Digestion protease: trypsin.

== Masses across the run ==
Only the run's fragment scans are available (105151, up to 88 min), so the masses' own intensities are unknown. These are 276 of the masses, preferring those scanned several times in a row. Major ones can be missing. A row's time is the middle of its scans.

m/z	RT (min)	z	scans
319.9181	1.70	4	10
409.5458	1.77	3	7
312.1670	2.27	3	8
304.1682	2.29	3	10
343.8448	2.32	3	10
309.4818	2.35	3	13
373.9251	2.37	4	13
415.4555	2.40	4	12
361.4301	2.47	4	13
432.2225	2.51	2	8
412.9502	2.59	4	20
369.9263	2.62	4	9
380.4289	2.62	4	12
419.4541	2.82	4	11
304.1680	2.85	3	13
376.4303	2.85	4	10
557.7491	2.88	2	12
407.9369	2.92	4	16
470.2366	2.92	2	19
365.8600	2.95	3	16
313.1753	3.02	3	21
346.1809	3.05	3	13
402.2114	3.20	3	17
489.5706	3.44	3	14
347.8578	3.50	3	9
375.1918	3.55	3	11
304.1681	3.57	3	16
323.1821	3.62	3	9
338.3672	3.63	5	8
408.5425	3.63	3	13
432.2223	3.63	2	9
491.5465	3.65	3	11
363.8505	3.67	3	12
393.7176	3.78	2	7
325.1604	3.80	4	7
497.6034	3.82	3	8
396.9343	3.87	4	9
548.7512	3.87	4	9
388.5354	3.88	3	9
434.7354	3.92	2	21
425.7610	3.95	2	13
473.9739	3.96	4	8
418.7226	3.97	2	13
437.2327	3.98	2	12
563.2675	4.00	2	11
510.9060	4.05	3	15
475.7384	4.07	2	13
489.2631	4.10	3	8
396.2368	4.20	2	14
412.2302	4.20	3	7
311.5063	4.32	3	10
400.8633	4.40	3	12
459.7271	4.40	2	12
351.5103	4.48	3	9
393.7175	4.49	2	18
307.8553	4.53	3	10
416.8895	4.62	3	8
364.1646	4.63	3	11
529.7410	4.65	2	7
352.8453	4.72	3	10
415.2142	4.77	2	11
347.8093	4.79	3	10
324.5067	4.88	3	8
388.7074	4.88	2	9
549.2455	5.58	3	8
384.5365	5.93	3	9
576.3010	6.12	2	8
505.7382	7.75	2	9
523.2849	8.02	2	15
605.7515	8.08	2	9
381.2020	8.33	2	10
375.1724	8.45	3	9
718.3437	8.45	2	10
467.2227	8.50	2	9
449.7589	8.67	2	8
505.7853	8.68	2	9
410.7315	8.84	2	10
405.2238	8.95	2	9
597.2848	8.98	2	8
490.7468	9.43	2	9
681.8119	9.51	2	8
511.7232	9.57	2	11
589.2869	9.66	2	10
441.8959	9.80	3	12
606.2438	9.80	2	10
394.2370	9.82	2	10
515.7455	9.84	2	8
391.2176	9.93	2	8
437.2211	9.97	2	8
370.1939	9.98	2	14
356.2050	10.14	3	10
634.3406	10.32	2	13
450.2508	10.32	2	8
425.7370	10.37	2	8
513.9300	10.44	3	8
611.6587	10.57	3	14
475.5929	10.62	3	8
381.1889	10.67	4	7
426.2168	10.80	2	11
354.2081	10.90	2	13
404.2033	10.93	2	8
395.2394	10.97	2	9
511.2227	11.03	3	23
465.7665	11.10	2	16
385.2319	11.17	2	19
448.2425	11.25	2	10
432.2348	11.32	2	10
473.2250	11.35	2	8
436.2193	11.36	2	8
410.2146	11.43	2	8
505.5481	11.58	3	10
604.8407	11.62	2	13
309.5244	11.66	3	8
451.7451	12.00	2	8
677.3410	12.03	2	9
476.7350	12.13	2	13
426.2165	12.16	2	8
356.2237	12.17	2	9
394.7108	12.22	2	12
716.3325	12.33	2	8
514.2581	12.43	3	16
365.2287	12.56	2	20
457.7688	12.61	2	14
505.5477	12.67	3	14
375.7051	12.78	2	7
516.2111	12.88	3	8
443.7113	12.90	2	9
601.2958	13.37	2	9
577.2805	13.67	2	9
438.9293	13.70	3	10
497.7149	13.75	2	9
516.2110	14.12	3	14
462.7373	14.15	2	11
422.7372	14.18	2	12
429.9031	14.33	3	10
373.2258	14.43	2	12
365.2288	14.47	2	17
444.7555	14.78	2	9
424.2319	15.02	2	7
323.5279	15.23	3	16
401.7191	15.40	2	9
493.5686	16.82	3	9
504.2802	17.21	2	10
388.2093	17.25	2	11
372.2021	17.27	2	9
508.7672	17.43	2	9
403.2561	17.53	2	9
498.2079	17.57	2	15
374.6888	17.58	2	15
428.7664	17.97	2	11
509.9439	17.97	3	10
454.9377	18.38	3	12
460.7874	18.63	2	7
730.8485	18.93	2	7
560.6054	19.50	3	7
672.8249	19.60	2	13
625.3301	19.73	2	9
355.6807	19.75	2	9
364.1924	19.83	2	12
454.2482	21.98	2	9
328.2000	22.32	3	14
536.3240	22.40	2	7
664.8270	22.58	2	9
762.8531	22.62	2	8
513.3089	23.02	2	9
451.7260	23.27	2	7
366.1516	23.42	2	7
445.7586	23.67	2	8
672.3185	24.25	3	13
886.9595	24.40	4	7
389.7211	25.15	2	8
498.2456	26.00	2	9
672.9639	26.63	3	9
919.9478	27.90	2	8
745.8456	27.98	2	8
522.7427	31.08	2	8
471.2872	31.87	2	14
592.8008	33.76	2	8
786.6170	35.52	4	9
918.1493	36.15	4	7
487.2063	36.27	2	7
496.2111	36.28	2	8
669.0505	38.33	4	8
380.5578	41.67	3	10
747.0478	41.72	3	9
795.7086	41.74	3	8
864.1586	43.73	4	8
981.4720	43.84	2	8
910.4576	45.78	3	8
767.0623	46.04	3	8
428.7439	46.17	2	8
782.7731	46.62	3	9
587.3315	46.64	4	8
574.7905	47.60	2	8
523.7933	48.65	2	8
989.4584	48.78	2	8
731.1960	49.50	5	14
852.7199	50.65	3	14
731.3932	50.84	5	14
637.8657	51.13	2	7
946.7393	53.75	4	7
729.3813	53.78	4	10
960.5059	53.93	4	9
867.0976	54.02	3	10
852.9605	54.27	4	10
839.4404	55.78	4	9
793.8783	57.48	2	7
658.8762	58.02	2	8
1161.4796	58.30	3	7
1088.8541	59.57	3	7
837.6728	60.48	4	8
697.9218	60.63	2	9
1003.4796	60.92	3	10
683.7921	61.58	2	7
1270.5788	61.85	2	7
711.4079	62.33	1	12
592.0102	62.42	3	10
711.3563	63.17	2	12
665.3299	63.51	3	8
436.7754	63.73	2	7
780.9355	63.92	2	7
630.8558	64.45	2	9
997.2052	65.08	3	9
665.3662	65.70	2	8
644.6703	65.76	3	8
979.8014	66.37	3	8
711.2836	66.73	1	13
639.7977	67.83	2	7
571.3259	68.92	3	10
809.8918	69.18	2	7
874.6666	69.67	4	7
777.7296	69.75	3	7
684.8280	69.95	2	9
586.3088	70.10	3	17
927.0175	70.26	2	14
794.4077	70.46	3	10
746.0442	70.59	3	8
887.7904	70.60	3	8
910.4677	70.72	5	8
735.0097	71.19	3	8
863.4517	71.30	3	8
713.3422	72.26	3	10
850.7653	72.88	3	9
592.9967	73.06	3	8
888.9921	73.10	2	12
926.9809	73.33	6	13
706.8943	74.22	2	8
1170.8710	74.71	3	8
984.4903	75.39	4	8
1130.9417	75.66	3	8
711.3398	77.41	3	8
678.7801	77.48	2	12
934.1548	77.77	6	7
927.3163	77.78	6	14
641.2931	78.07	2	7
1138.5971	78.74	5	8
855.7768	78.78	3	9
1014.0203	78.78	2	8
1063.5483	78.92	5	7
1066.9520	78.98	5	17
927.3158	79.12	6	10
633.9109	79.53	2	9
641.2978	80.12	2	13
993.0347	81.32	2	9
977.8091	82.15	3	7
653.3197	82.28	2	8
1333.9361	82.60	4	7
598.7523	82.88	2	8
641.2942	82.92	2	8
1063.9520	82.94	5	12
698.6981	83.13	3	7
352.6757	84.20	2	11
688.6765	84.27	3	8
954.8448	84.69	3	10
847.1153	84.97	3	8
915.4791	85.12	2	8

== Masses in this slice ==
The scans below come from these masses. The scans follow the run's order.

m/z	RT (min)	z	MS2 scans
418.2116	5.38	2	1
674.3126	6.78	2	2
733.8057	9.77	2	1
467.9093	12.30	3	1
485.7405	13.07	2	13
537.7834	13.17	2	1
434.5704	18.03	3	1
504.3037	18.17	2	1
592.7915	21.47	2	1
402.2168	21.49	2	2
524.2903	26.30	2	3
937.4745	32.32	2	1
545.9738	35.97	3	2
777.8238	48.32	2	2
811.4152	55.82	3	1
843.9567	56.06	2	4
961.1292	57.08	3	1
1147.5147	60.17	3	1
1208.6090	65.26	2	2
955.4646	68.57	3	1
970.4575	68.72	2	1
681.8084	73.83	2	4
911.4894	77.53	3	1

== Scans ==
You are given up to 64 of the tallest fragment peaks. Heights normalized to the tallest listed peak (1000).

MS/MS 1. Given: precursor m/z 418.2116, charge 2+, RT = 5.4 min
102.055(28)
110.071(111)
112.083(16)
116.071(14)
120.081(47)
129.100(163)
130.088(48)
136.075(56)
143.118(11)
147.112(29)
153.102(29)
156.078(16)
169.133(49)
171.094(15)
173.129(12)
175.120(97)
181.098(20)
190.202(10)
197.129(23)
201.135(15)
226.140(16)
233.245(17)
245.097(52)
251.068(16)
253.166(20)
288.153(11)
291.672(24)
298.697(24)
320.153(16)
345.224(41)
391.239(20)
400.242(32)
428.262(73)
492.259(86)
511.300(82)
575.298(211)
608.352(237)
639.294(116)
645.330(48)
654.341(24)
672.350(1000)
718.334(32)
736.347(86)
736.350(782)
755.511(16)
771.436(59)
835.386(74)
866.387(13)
Interpretation: VPM(+15.99)M(+15.99)GIR 90%
Annotated peaks: y1 (175.120) | y3 (345.224) | y4 (492.259) | y5 (639.294) | y5++ (320.153) | y6 (736.347) | b2 (197.129) | y4-CH4SO (428.262) | y5-CH4SO (575.298) | y5-CH4SO++ (288.153) | y6-CH4SO (672.350) | a2 (169.133)

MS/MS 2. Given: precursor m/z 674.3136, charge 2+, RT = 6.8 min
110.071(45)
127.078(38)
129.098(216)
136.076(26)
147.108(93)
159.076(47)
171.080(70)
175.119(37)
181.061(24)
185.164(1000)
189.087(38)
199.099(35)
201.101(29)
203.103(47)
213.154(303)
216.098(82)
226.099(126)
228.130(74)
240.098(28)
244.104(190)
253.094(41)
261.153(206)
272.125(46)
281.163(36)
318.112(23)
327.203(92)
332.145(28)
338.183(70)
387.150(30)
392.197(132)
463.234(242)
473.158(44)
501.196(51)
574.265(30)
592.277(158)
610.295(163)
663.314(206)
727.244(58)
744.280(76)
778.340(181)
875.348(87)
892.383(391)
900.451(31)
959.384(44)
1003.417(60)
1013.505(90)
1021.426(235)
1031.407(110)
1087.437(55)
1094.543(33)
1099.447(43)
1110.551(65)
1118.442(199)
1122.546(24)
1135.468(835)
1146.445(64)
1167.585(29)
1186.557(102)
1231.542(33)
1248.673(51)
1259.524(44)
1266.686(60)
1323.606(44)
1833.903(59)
Interpretation: VINENDAEAMNK 99%
Annotated peaks: y2 (261.153) | y3 (392.197) | y4 (463.234) | y5 (592.277) | y6 (663.314) | y7 (778.340) | y8 (892.383) | y9 (1021.426) | y10 (1135.468) | b3 (327.203) | y5-H2O (574.265) | y9-H2O (1003.417) | y10-NH3 (1118.442) | a2 (185.164) | internal AEA (272.125) | internal DAEA (387.150)

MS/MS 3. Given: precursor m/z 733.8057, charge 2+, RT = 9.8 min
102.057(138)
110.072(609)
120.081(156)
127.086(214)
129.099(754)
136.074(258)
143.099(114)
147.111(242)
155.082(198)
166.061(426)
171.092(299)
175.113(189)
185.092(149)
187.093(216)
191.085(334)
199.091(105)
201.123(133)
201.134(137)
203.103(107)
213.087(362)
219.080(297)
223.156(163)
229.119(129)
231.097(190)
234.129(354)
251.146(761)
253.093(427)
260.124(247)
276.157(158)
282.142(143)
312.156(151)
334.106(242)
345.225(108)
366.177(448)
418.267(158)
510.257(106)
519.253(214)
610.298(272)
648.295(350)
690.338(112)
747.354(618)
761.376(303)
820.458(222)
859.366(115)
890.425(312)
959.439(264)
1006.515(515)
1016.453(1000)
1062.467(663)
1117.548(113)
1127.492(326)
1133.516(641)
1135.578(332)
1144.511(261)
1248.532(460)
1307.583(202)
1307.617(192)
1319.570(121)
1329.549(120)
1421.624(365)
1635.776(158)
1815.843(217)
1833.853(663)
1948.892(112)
Interpretation: M(+15.99)ADAGDELEADASR 99%
Annotated peaks: y5 (519.253) | y6 (648.295) | y7 (761.376) | y8 (890.425) | y10 (1062.467) | y11 (1133.516) | y12 (1248.532) | y13 (1319.570) | b2 (219.080) | b3 (334.106) | b2-CH4SO (155.082) | a2 (191.085)

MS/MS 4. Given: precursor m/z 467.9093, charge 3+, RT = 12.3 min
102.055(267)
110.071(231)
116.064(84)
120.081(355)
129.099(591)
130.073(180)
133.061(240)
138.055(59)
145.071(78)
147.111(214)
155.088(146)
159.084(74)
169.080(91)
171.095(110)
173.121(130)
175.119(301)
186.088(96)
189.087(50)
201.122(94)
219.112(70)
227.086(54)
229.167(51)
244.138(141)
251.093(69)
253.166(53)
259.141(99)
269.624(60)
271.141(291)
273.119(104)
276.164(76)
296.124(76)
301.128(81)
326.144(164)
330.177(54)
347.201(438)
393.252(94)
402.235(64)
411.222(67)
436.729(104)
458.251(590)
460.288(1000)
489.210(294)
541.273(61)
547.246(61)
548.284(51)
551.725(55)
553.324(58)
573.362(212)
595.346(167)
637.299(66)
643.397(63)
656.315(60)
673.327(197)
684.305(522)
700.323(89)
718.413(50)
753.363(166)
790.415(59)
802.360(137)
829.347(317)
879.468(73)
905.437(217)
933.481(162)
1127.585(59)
Interpretation: STHYPNEIIATR 99%
Annotated peaks: y1 (175.119) | y2 (276.164) | y3 (347.201) | y4 (460.288) | b2 (189.087) | b3 (326.144) | b4 (489.210) | b7 (829.347) | y2-NH3 (259.141) | y2-NH3++ (130.073) | y3-NH3 (330.177) | immonium E (102.055) | immonium H (110.071)

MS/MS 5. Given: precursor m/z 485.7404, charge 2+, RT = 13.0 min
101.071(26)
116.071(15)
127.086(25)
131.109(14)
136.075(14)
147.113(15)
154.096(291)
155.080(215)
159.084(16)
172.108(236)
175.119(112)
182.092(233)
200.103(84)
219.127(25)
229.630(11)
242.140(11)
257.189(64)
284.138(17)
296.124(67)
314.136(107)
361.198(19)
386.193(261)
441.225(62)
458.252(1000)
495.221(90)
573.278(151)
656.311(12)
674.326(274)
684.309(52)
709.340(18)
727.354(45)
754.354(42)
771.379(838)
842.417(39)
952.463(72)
Interpretation: QAPTDPWR 99%
Annotated peaks: y1 (175.119) | y2 (361.198) | y3 (458.252) | y4 (573.278) | y5 (674.326) | y6 (771.379) | y6++ (386.193) | y7 (842.417) | b2 (200.103) | y3-NH3 (441.225) | y5-H2O (656.311) | y6-NH3 (754.354) | b2-H2O (182.092) | b5-H2O (495.221) | a1 (101.071) | a2 (172.108) | internal PW (284.138) | internal PTD-H2O (296.124) | internal PTD (314.136)

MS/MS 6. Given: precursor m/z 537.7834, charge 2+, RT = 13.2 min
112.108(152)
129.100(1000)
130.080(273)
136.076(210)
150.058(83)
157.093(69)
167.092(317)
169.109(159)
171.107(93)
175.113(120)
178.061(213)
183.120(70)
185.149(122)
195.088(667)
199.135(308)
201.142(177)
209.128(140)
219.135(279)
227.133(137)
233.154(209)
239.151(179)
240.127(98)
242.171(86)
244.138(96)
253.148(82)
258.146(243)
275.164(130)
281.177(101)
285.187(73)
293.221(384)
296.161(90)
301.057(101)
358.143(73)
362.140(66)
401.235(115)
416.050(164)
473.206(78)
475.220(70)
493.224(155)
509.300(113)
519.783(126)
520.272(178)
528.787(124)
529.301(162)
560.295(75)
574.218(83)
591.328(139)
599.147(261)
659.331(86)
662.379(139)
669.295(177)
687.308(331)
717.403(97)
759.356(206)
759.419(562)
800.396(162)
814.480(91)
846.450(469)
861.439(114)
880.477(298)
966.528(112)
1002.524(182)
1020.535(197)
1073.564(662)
Interpretation: GHYDTLIQK 99%
Annotated peaks: y6 (717.403) | y7 (880.477) | b2 (195.088) | b5 (574.218) | b6 (687.308) | b7 (800.396) | y2-NH3 (258.146) | b6-H2O (669.295) | a2 (167.092) | precursor-H2O++ (528.787) | immonium Y (136.076)

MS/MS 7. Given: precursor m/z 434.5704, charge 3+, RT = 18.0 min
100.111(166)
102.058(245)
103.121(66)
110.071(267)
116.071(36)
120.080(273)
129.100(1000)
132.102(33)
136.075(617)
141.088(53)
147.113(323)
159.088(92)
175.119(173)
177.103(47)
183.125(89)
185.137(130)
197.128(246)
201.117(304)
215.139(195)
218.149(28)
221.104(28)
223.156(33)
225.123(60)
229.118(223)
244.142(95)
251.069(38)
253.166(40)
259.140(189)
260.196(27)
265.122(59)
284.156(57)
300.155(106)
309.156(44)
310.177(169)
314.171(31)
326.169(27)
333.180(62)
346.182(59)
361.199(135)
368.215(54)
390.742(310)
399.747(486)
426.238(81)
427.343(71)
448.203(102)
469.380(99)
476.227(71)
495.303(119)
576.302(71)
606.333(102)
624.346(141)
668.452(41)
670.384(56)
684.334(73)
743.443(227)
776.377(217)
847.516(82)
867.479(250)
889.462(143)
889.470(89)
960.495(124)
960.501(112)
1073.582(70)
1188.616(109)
Interpretation: IDLALAEKN(+0.98)GEK 99%
Annotated peaks: y1 (147.113) | y3 (333.180) | y4 (448.203) | y5 (576.302) | y7 (776.377) | y8 (889.462) | y9 (960.501) | y10 (1073.582) | y11 (1188.616) | b2 (229.118)

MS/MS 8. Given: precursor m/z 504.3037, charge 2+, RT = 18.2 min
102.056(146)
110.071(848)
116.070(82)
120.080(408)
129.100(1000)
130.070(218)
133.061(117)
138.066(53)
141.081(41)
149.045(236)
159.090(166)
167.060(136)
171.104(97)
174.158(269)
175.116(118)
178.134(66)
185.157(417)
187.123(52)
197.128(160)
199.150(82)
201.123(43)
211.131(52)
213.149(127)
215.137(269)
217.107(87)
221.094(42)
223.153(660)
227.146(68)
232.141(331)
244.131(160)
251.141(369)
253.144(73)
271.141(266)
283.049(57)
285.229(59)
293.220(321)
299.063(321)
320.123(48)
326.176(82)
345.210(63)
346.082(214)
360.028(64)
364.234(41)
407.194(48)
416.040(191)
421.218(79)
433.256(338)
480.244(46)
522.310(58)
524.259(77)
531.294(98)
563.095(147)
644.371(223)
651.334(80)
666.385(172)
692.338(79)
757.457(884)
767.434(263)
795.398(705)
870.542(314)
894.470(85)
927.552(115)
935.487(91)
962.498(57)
Interpretation: HIILLADGR 99%
Annotated peaks: y1 (175.116) | y2 (232.141) | y5 (531.294) | y6 (644.371) | y7 (757.457) | y8 (870.542) | b3 (364.234) | a2 (223.153) | immonium H (110.071)

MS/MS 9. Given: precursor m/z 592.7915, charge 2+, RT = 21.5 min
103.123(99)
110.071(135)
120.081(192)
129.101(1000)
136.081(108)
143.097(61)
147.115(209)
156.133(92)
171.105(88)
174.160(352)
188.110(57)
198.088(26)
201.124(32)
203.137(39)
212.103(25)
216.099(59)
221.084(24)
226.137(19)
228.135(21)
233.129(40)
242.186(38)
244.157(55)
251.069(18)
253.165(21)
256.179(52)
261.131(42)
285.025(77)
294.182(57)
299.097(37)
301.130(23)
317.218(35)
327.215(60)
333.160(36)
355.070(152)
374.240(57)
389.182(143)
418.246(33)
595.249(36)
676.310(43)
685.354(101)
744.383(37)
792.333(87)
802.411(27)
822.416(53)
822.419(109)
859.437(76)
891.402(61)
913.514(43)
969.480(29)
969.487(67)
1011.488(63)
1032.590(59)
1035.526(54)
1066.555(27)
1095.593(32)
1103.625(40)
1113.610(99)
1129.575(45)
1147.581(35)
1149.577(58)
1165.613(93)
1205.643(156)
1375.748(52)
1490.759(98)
Interpretation: NTFHYEVFK 99%
Annotated peaks: y1 (147.115) | y2 (294.182) | y5 (685.354) | y6 (822.416) | y7 (969.480) | b2 (216.099) | b6 (792.333) | b7 (891.402) | y1-H2O (129.101) | b2-H2O (198.088) | immonium H (110.071) | immonium F (120.081)

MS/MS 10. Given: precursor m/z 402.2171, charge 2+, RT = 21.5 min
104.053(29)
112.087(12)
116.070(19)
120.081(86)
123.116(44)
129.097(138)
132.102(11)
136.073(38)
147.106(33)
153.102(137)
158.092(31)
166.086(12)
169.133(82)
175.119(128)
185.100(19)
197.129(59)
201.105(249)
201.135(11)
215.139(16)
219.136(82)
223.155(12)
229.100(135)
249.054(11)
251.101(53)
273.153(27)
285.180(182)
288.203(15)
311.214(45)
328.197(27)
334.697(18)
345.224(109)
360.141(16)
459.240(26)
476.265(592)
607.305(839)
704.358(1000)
Relative to scan 1, this peptide measures about 31.99 Da lighter. The peaks in common include that scan's b2, y1 and y3. Shifted by that mass: scan 1's y5 to 607.305, y6 to 704.358.
Interpretation: VPMMGIR 99%
Annotated peaks: y1 (175.119) | y2 (288.203) | y3 (345.224) | y4 (476.265) | y5 (607.305) | y6 (704.358) | b2 (197.129) | y1-NH3 (158.092) | y3-NH3 (328.197) | y4-NH3 (459.240) | a2 (169.133) | internal PM-CO (201.105) | internal PM (229.100) | internal PMM (360.141) | immonium M (104.053) | immonium R-NH3 (112.087)

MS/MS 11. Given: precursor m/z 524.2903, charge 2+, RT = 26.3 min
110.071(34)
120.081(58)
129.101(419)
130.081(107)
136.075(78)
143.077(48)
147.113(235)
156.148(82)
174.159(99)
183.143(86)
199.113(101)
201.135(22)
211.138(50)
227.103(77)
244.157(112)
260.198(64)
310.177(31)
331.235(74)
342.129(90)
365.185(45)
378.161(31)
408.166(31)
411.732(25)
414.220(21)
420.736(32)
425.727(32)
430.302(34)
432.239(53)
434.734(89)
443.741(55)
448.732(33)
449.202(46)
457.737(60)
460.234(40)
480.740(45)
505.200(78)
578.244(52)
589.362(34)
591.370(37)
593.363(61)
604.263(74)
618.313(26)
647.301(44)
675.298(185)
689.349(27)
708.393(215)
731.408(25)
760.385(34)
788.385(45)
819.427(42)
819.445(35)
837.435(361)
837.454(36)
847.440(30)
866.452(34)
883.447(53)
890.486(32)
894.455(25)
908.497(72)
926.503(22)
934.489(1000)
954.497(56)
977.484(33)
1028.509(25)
Interpretation: LPEDYVAIK 99%
Annotated peaks: y1 (147.113) | y2 (260.198) | y3 (331.235) | y4 (430.302) | y5 (593.363) | y6 (708.393) | y7 (837.435) | y8 (934.489) | b7 (788.385) | y1-H2O (129.101) | y7-H2O (819.427) | b8-H2O (883.447) | a7 (760.385) | internal PE (227.103) | internal PED (342.129) | internal DYVA (449.202) | internal PEDYV (604.263) | internal PEDYVA (675.298) | immonium Y (136.075)

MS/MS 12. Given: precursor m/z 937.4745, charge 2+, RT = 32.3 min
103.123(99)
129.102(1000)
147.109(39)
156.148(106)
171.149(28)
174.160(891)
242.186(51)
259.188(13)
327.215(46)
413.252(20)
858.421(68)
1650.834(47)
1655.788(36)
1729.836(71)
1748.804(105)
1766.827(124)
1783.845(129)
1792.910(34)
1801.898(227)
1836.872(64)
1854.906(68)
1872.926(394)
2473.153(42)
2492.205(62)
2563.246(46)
Interpretation: unidentified

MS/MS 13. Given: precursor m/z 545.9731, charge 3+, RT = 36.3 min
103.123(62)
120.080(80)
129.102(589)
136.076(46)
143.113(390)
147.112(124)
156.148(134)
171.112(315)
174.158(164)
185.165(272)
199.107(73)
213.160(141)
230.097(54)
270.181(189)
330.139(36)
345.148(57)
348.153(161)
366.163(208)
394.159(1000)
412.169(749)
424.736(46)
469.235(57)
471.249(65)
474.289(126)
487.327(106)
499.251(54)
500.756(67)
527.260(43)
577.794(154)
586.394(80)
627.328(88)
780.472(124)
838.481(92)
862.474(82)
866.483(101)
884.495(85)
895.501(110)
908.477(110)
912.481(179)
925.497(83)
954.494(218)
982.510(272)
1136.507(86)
Interpretation: AVVIVGDSN(+0.98)GHVGLGIK 98%
Annotated peaks: y1 (147.112) | y5 (487.327) | y6 (586.394) | y8 (780.472) | y9 (895.501) | y12++ (577.794) | y13++ (627.328) | b2 (171.112) | b3 (270.181) | y1-H2O (129.102)

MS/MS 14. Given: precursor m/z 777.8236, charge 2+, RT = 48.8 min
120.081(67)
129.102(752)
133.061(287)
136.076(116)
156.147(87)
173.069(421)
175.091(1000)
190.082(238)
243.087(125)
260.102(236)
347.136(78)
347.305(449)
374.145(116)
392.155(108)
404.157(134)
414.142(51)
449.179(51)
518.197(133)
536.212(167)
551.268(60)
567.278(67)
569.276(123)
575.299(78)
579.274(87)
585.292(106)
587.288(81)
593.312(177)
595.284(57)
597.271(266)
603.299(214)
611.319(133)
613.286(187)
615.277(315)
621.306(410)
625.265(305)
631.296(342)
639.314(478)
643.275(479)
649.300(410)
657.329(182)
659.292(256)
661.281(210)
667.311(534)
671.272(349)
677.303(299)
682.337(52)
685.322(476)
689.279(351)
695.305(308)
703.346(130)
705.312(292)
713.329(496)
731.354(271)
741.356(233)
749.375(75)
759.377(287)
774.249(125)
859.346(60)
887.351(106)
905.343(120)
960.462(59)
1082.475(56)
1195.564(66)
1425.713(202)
Interpretation: unidentified

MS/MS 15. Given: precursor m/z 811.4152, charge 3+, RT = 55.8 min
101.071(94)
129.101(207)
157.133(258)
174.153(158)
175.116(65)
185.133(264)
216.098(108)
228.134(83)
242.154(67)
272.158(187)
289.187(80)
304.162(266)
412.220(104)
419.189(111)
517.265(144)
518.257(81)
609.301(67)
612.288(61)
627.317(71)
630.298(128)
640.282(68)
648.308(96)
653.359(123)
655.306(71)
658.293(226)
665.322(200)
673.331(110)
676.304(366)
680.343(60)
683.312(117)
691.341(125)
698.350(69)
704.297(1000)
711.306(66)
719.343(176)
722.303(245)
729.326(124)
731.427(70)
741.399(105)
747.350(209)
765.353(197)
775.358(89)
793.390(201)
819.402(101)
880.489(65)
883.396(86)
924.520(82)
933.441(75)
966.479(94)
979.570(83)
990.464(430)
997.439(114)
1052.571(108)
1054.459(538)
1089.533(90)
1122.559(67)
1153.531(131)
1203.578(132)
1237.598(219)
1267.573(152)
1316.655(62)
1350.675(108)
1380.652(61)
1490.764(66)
Interpretation: ALSQPSNLLQLNVGNAM(+15.99)FVDER 99%
Annotated peaks: y1 (175.116) | y2 (304.162) | y3 (419.189) | y4 (518.257) | y5 (665.322) | y7 (883.396) | y8 (997.439) | y9 (1054.459) | y10 (1153.531) | y11 (1267.573) | y12 (1380.652) | b3 (272.158) | b7 (698.350) | b9 (924.520) | b10 (1052.571) | y7-CH4SO (819.402) | y8-CH4SO (933.441) | y9-CH4SO (990.464) | y10-CH4SO (1089.533) | y11-CH4SO (1203.578) | y12-CH4SO (1316.655) | b7-H2O (680.343) | a2 (157.133) | internal PSNL (412.220) | internal PSNLLQ (653.359) | immonium Q (101.071)

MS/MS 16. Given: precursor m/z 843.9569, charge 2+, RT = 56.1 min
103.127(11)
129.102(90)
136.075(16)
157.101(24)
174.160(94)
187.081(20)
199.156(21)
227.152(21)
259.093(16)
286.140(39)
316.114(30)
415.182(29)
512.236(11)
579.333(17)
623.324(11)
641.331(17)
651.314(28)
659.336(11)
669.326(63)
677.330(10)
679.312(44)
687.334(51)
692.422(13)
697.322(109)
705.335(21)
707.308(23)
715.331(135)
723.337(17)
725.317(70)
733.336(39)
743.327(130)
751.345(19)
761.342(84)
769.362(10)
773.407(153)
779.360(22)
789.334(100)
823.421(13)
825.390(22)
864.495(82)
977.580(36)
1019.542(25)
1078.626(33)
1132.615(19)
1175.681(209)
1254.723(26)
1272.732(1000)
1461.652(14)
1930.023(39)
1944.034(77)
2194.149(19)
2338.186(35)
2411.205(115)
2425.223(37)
Interpretation: VGEEPPTLTALQYLR 99%
Annotated peaks: y7 (864.495) | y8 (977.580) | y9 (1078.626) | y10 (1175.681) | y11 (1272.732) | b3 (286.140) | b4 (415.182) | b5 (512.236) | b8 (823.421) | y11-H2O (1254.723) | a2 (129.102) | internal EE (259.093) | internal GEE (316.114) | immonium Y (136.075)

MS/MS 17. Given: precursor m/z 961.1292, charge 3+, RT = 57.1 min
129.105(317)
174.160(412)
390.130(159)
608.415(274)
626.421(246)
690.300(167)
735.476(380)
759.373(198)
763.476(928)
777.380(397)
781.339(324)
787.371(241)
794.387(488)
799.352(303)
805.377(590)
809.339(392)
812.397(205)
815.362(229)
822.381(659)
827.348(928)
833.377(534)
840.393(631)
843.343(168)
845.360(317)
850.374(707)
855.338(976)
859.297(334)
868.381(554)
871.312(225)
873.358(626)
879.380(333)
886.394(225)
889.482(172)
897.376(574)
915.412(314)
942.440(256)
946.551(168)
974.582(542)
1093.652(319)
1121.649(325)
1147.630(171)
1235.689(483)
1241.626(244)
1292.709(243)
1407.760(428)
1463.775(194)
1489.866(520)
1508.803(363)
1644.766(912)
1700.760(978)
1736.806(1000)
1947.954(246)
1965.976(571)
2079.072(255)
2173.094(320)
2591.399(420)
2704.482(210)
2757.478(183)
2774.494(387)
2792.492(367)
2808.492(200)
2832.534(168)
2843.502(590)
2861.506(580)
Interpretation: QYDSDVPLLLM(+15.99)NSFNTDNDTAHLIK selected as M+1 45%; else Q(+0.98)YDSDVPLLLM(+15.99)NSFNTDNDTAHLIK 5%; else other 50%
Annotated peaks (top candidate): y11 (1241.626) | y15 (1736.806) | y19 (2173.094) | b3-NH3 (390.130)

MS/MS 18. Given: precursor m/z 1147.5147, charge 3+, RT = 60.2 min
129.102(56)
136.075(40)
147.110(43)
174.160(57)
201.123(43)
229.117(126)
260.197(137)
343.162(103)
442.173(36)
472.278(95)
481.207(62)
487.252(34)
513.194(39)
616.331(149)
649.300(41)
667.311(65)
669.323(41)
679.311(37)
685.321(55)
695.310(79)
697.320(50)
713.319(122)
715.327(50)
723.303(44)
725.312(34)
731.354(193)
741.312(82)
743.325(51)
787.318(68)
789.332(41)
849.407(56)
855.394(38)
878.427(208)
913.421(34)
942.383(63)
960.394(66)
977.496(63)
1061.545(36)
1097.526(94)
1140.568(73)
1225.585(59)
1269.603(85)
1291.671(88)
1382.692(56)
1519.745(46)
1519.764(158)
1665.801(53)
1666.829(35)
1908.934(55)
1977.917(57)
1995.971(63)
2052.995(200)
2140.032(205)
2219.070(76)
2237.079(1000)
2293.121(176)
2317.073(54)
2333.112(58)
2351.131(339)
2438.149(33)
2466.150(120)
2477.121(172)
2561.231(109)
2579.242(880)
Interpretation: unidentified

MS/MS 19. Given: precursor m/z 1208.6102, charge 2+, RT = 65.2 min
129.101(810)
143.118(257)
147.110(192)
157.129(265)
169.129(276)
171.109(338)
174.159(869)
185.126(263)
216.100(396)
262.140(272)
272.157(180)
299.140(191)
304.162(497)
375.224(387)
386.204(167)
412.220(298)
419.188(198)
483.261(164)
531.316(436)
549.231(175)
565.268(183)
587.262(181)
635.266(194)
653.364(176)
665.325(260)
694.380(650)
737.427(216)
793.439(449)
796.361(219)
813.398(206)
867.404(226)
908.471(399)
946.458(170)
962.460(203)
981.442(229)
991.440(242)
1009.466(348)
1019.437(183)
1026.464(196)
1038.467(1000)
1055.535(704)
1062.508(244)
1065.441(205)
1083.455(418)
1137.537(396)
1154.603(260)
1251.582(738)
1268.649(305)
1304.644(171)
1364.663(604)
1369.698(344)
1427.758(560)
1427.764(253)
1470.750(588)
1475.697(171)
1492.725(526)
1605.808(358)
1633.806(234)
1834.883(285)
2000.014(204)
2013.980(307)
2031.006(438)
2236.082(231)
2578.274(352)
Against scan 15, the neutral mass is about 16.02 Da lighter. Recurring here: scan 15's b3, y2, y3 and y5. Moved by the same mass: scan 15's y8 to 981.442, y10 to 1137.537, y11 to 1251.582, y12 to 1364.663.
Interpretation: ALSQPSNLLQLNVGNAMFVDER 90%
Annotated peaks: y2 (304.162) | y3 (419.188) | y5 (665.325) | y6 (796.361) | y7 (867.404) | y8 (981.442) | y9 (1038.467) | y10 (1137.537) | y11 (1251.582) | y12 (1364.663) | y13 (1492.725) | y14 (1605.808) | b2 (185.126) | b3 (272.157) | y13-NH3 (1475.697) | internal PSNL (412.220) | internal PSNLLQ (653.364)

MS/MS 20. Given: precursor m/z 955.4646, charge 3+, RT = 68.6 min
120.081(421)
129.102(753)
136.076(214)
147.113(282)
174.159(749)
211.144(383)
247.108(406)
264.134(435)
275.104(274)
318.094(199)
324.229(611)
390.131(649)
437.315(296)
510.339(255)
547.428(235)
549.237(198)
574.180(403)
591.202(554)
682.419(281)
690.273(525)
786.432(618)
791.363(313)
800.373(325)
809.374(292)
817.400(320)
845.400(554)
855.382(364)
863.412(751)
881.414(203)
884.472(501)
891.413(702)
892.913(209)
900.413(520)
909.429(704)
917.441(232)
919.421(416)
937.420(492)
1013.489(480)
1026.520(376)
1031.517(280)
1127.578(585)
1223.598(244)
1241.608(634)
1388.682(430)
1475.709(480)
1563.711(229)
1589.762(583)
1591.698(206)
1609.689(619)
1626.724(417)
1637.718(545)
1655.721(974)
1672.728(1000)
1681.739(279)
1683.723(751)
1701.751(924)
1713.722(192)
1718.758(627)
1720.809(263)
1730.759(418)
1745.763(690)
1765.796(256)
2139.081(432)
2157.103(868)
Interpretation: QYDSDVPLLLMNSFNTDNDTAHLIK 99%
Annotated peaks: y1 (147.113) | y4 (510.339) | y6 (682.419) | y9 (1026.520) | y10 (1127.578) | y11 (1241.608) | y12 (1388.682) | y13 (1475.709) | y14 (1589.762) | y15 (1720.809) | y16++ (917.441) | y19 (2157.103) | b9 (1031.517) | y1-H2O (129.102) | y11-H2O (1223.598) | y19-H2O (2139.081) | b2-NH3 (275.104) | b3-NH3 (390.131) | b5-H2O (591.202) | b6-H2O (690.273) | b8-H2O (900.413) | b9-H2O (1013.489) | a2 (264.134) | internal DSD (318.094) | internal PLL (324.229) | internal PLLL (437.315) | immonium F (120.081) | immonium Y (136.076)

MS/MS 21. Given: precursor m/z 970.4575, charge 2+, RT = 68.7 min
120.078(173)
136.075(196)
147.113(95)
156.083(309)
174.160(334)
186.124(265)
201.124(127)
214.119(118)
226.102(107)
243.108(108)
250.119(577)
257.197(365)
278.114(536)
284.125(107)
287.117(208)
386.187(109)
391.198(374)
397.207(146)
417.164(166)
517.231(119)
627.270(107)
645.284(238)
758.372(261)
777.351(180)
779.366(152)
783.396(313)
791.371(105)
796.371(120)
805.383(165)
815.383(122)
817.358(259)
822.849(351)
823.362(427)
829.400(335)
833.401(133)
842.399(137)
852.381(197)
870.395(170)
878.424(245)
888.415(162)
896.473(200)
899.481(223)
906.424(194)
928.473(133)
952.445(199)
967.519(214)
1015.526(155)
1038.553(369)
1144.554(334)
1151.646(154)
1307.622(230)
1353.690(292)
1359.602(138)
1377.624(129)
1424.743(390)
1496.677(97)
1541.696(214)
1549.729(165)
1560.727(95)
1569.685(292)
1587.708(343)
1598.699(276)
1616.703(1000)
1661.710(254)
Interpretation: NYINQYSEVAIQMVMH 99%
Annotated peaks: y2 (287.117) | y3 (386.187) | y4 (517.231) | y5 (645.284) | y6 (758.372) | y7 (829.400) | y8 (928.473) | y10 (1144.554) | y11 (1307.622) | y13 (1549.729) | b2 (278.114) | b3 (391.198) | b6 (796.371) | a2 (250.119) | immonium Y (136.075)

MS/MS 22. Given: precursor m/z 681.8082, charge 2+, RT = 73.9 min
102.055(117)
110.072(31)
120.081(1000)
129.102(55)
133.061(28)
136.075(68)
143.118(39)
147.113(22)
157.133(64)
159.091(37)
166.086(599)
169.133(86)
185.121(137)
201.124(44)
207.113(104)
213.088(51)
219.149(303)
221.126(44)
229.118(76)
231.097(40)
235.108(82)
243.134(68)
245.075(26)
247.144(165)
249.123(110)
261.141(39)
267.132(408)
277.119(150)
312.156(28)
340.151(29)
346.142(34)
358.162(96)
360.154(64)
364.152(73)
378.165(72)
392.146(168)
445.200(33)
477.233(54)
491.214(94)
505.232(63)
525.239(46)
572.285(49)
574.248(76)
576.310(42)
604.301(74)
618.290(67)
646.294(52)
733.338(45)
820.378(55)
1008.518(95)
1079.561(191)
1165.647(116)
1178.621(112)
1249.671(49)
Interpretation: VFEDLESFETF 99%
Annotated peaks: y1 (166.086) | y2 (267.132) | b2 (247.144) | b4 (491.214) | b5 (604.301) | b6 (733.338) | b7 (820.378) | y2-H2O (249.123) | y3-H2O (378.165) | y4-H2O (525.239) | a2 (219.149) | internal DL-CO (201.124) | internal SF-CO (207.113) | internal ET-H2O (213.088) | internal DL (229.118) | internal ET (231.097) | internal SF (235.108) | internal LE (243.134) | internal ED (245.075) | internal FE (277.119) | internal EDL-H2O (340.151) | internal ESF-H2O (346.142) | internal EDL (358.162) | internal ESF (364.152) | internal FED (392.146) | internal LESF (477.233) | internal FEDL (505.232) | immonium E (102.055) | immonium F (120.081)

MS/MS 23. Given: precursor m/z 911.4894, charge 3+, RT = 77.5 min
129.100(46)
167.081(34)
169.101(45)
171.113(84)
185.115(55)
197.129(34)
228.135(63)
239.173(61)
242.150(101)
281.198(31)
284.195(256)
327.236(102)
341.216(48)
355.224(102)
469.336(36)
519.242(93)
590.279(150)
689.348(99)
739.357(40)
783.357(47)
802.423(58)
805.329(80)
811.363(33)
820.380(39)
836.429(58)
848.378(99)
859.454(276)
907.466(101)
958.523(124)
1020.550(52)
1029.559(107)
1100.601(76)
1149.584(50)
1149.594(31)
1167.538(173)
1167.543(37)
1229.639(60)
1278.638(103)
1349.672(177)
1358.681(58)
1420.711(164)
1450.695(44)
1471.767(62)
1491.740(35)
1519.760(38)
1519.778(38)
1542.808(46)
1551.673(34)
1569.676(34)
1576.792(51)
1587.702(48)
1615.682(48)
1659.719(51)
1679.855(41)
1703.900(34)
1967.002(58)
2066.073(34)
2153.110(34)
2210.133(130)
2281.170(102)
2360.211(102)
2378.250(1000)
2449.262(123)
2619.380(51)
Interpretation: IGLAPAGSVSVTHALEEAAVGLVAGGEEK 99%
Annotated peaks: y5 (519.242) | y6 (590.279) | y7 (689.348) | y9 (859.454) | y10 (958.523) | y11 (1029.559) | y12 (1100.601) | y13 (1229.639) | y14 (1358.681) | y15 (1471.767) | y16 (1542.808) | y17 (1679.855) | y20 (1967.002) | y21 (2066.073) | y22 (2153.110) | y23 (2210.133) | y24 (2281.170) | y26 (2449.262) | y28 (2619.380) | b2 (171.113) | b3 (284.195) | b18 (1703.900) | y25-H2O (2360.211) | internal AVG (228.135) | internal GLA (242.150) | internal AVGL (341.216)

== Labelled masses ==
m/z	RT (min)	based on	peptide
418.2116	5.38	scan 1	VPM(+15.99)M(+15.99)GIR
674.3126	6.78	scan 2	VINENDAEAMNK
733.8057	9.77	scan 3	M(+15.99)ADAGDELEADASR
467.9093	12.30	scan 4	STHYPNEIIATR
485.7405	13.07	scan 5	QAPTDPWR
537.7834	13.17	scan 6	GHYDTLIQK
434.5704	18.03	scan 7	IDLALAEKN(+0.98)GEK
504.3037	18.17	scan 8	HIILLADGR
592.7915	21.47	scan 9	NTFHYEVFK
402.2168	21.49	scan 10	VPMMGIR
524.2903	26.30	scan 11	LPEDYVAIK
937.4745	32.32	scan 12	unassigned
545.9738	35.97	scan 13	AVVIVGDSN(+0.98)GHVGLGIK
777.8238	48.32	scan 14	unassigned
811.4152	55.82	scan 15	ALSQPSNLLQLNVGNAM(+15.99)FVDER
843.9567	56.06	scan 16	VGEEPPTLTALQYLR
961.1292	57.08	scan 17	QYDSDVPLLLM(+15.99)NSFNTDNDTAHLIK selected as M+1 (only a guess)
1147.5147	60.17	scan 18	unassigned
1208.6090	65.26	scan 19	ALSQPSNLLQLNVGNAMFVDER
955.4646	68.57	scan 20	QYDSDVPLLLMNSFNTDNDTAHLIK
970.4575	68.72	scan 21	NYINQYSEVAIQMVMH
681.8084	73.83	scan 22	VFEDLESFETF
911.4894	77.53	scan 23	IGLAPAGSVSVTHALEEAAVGLVAGGEEK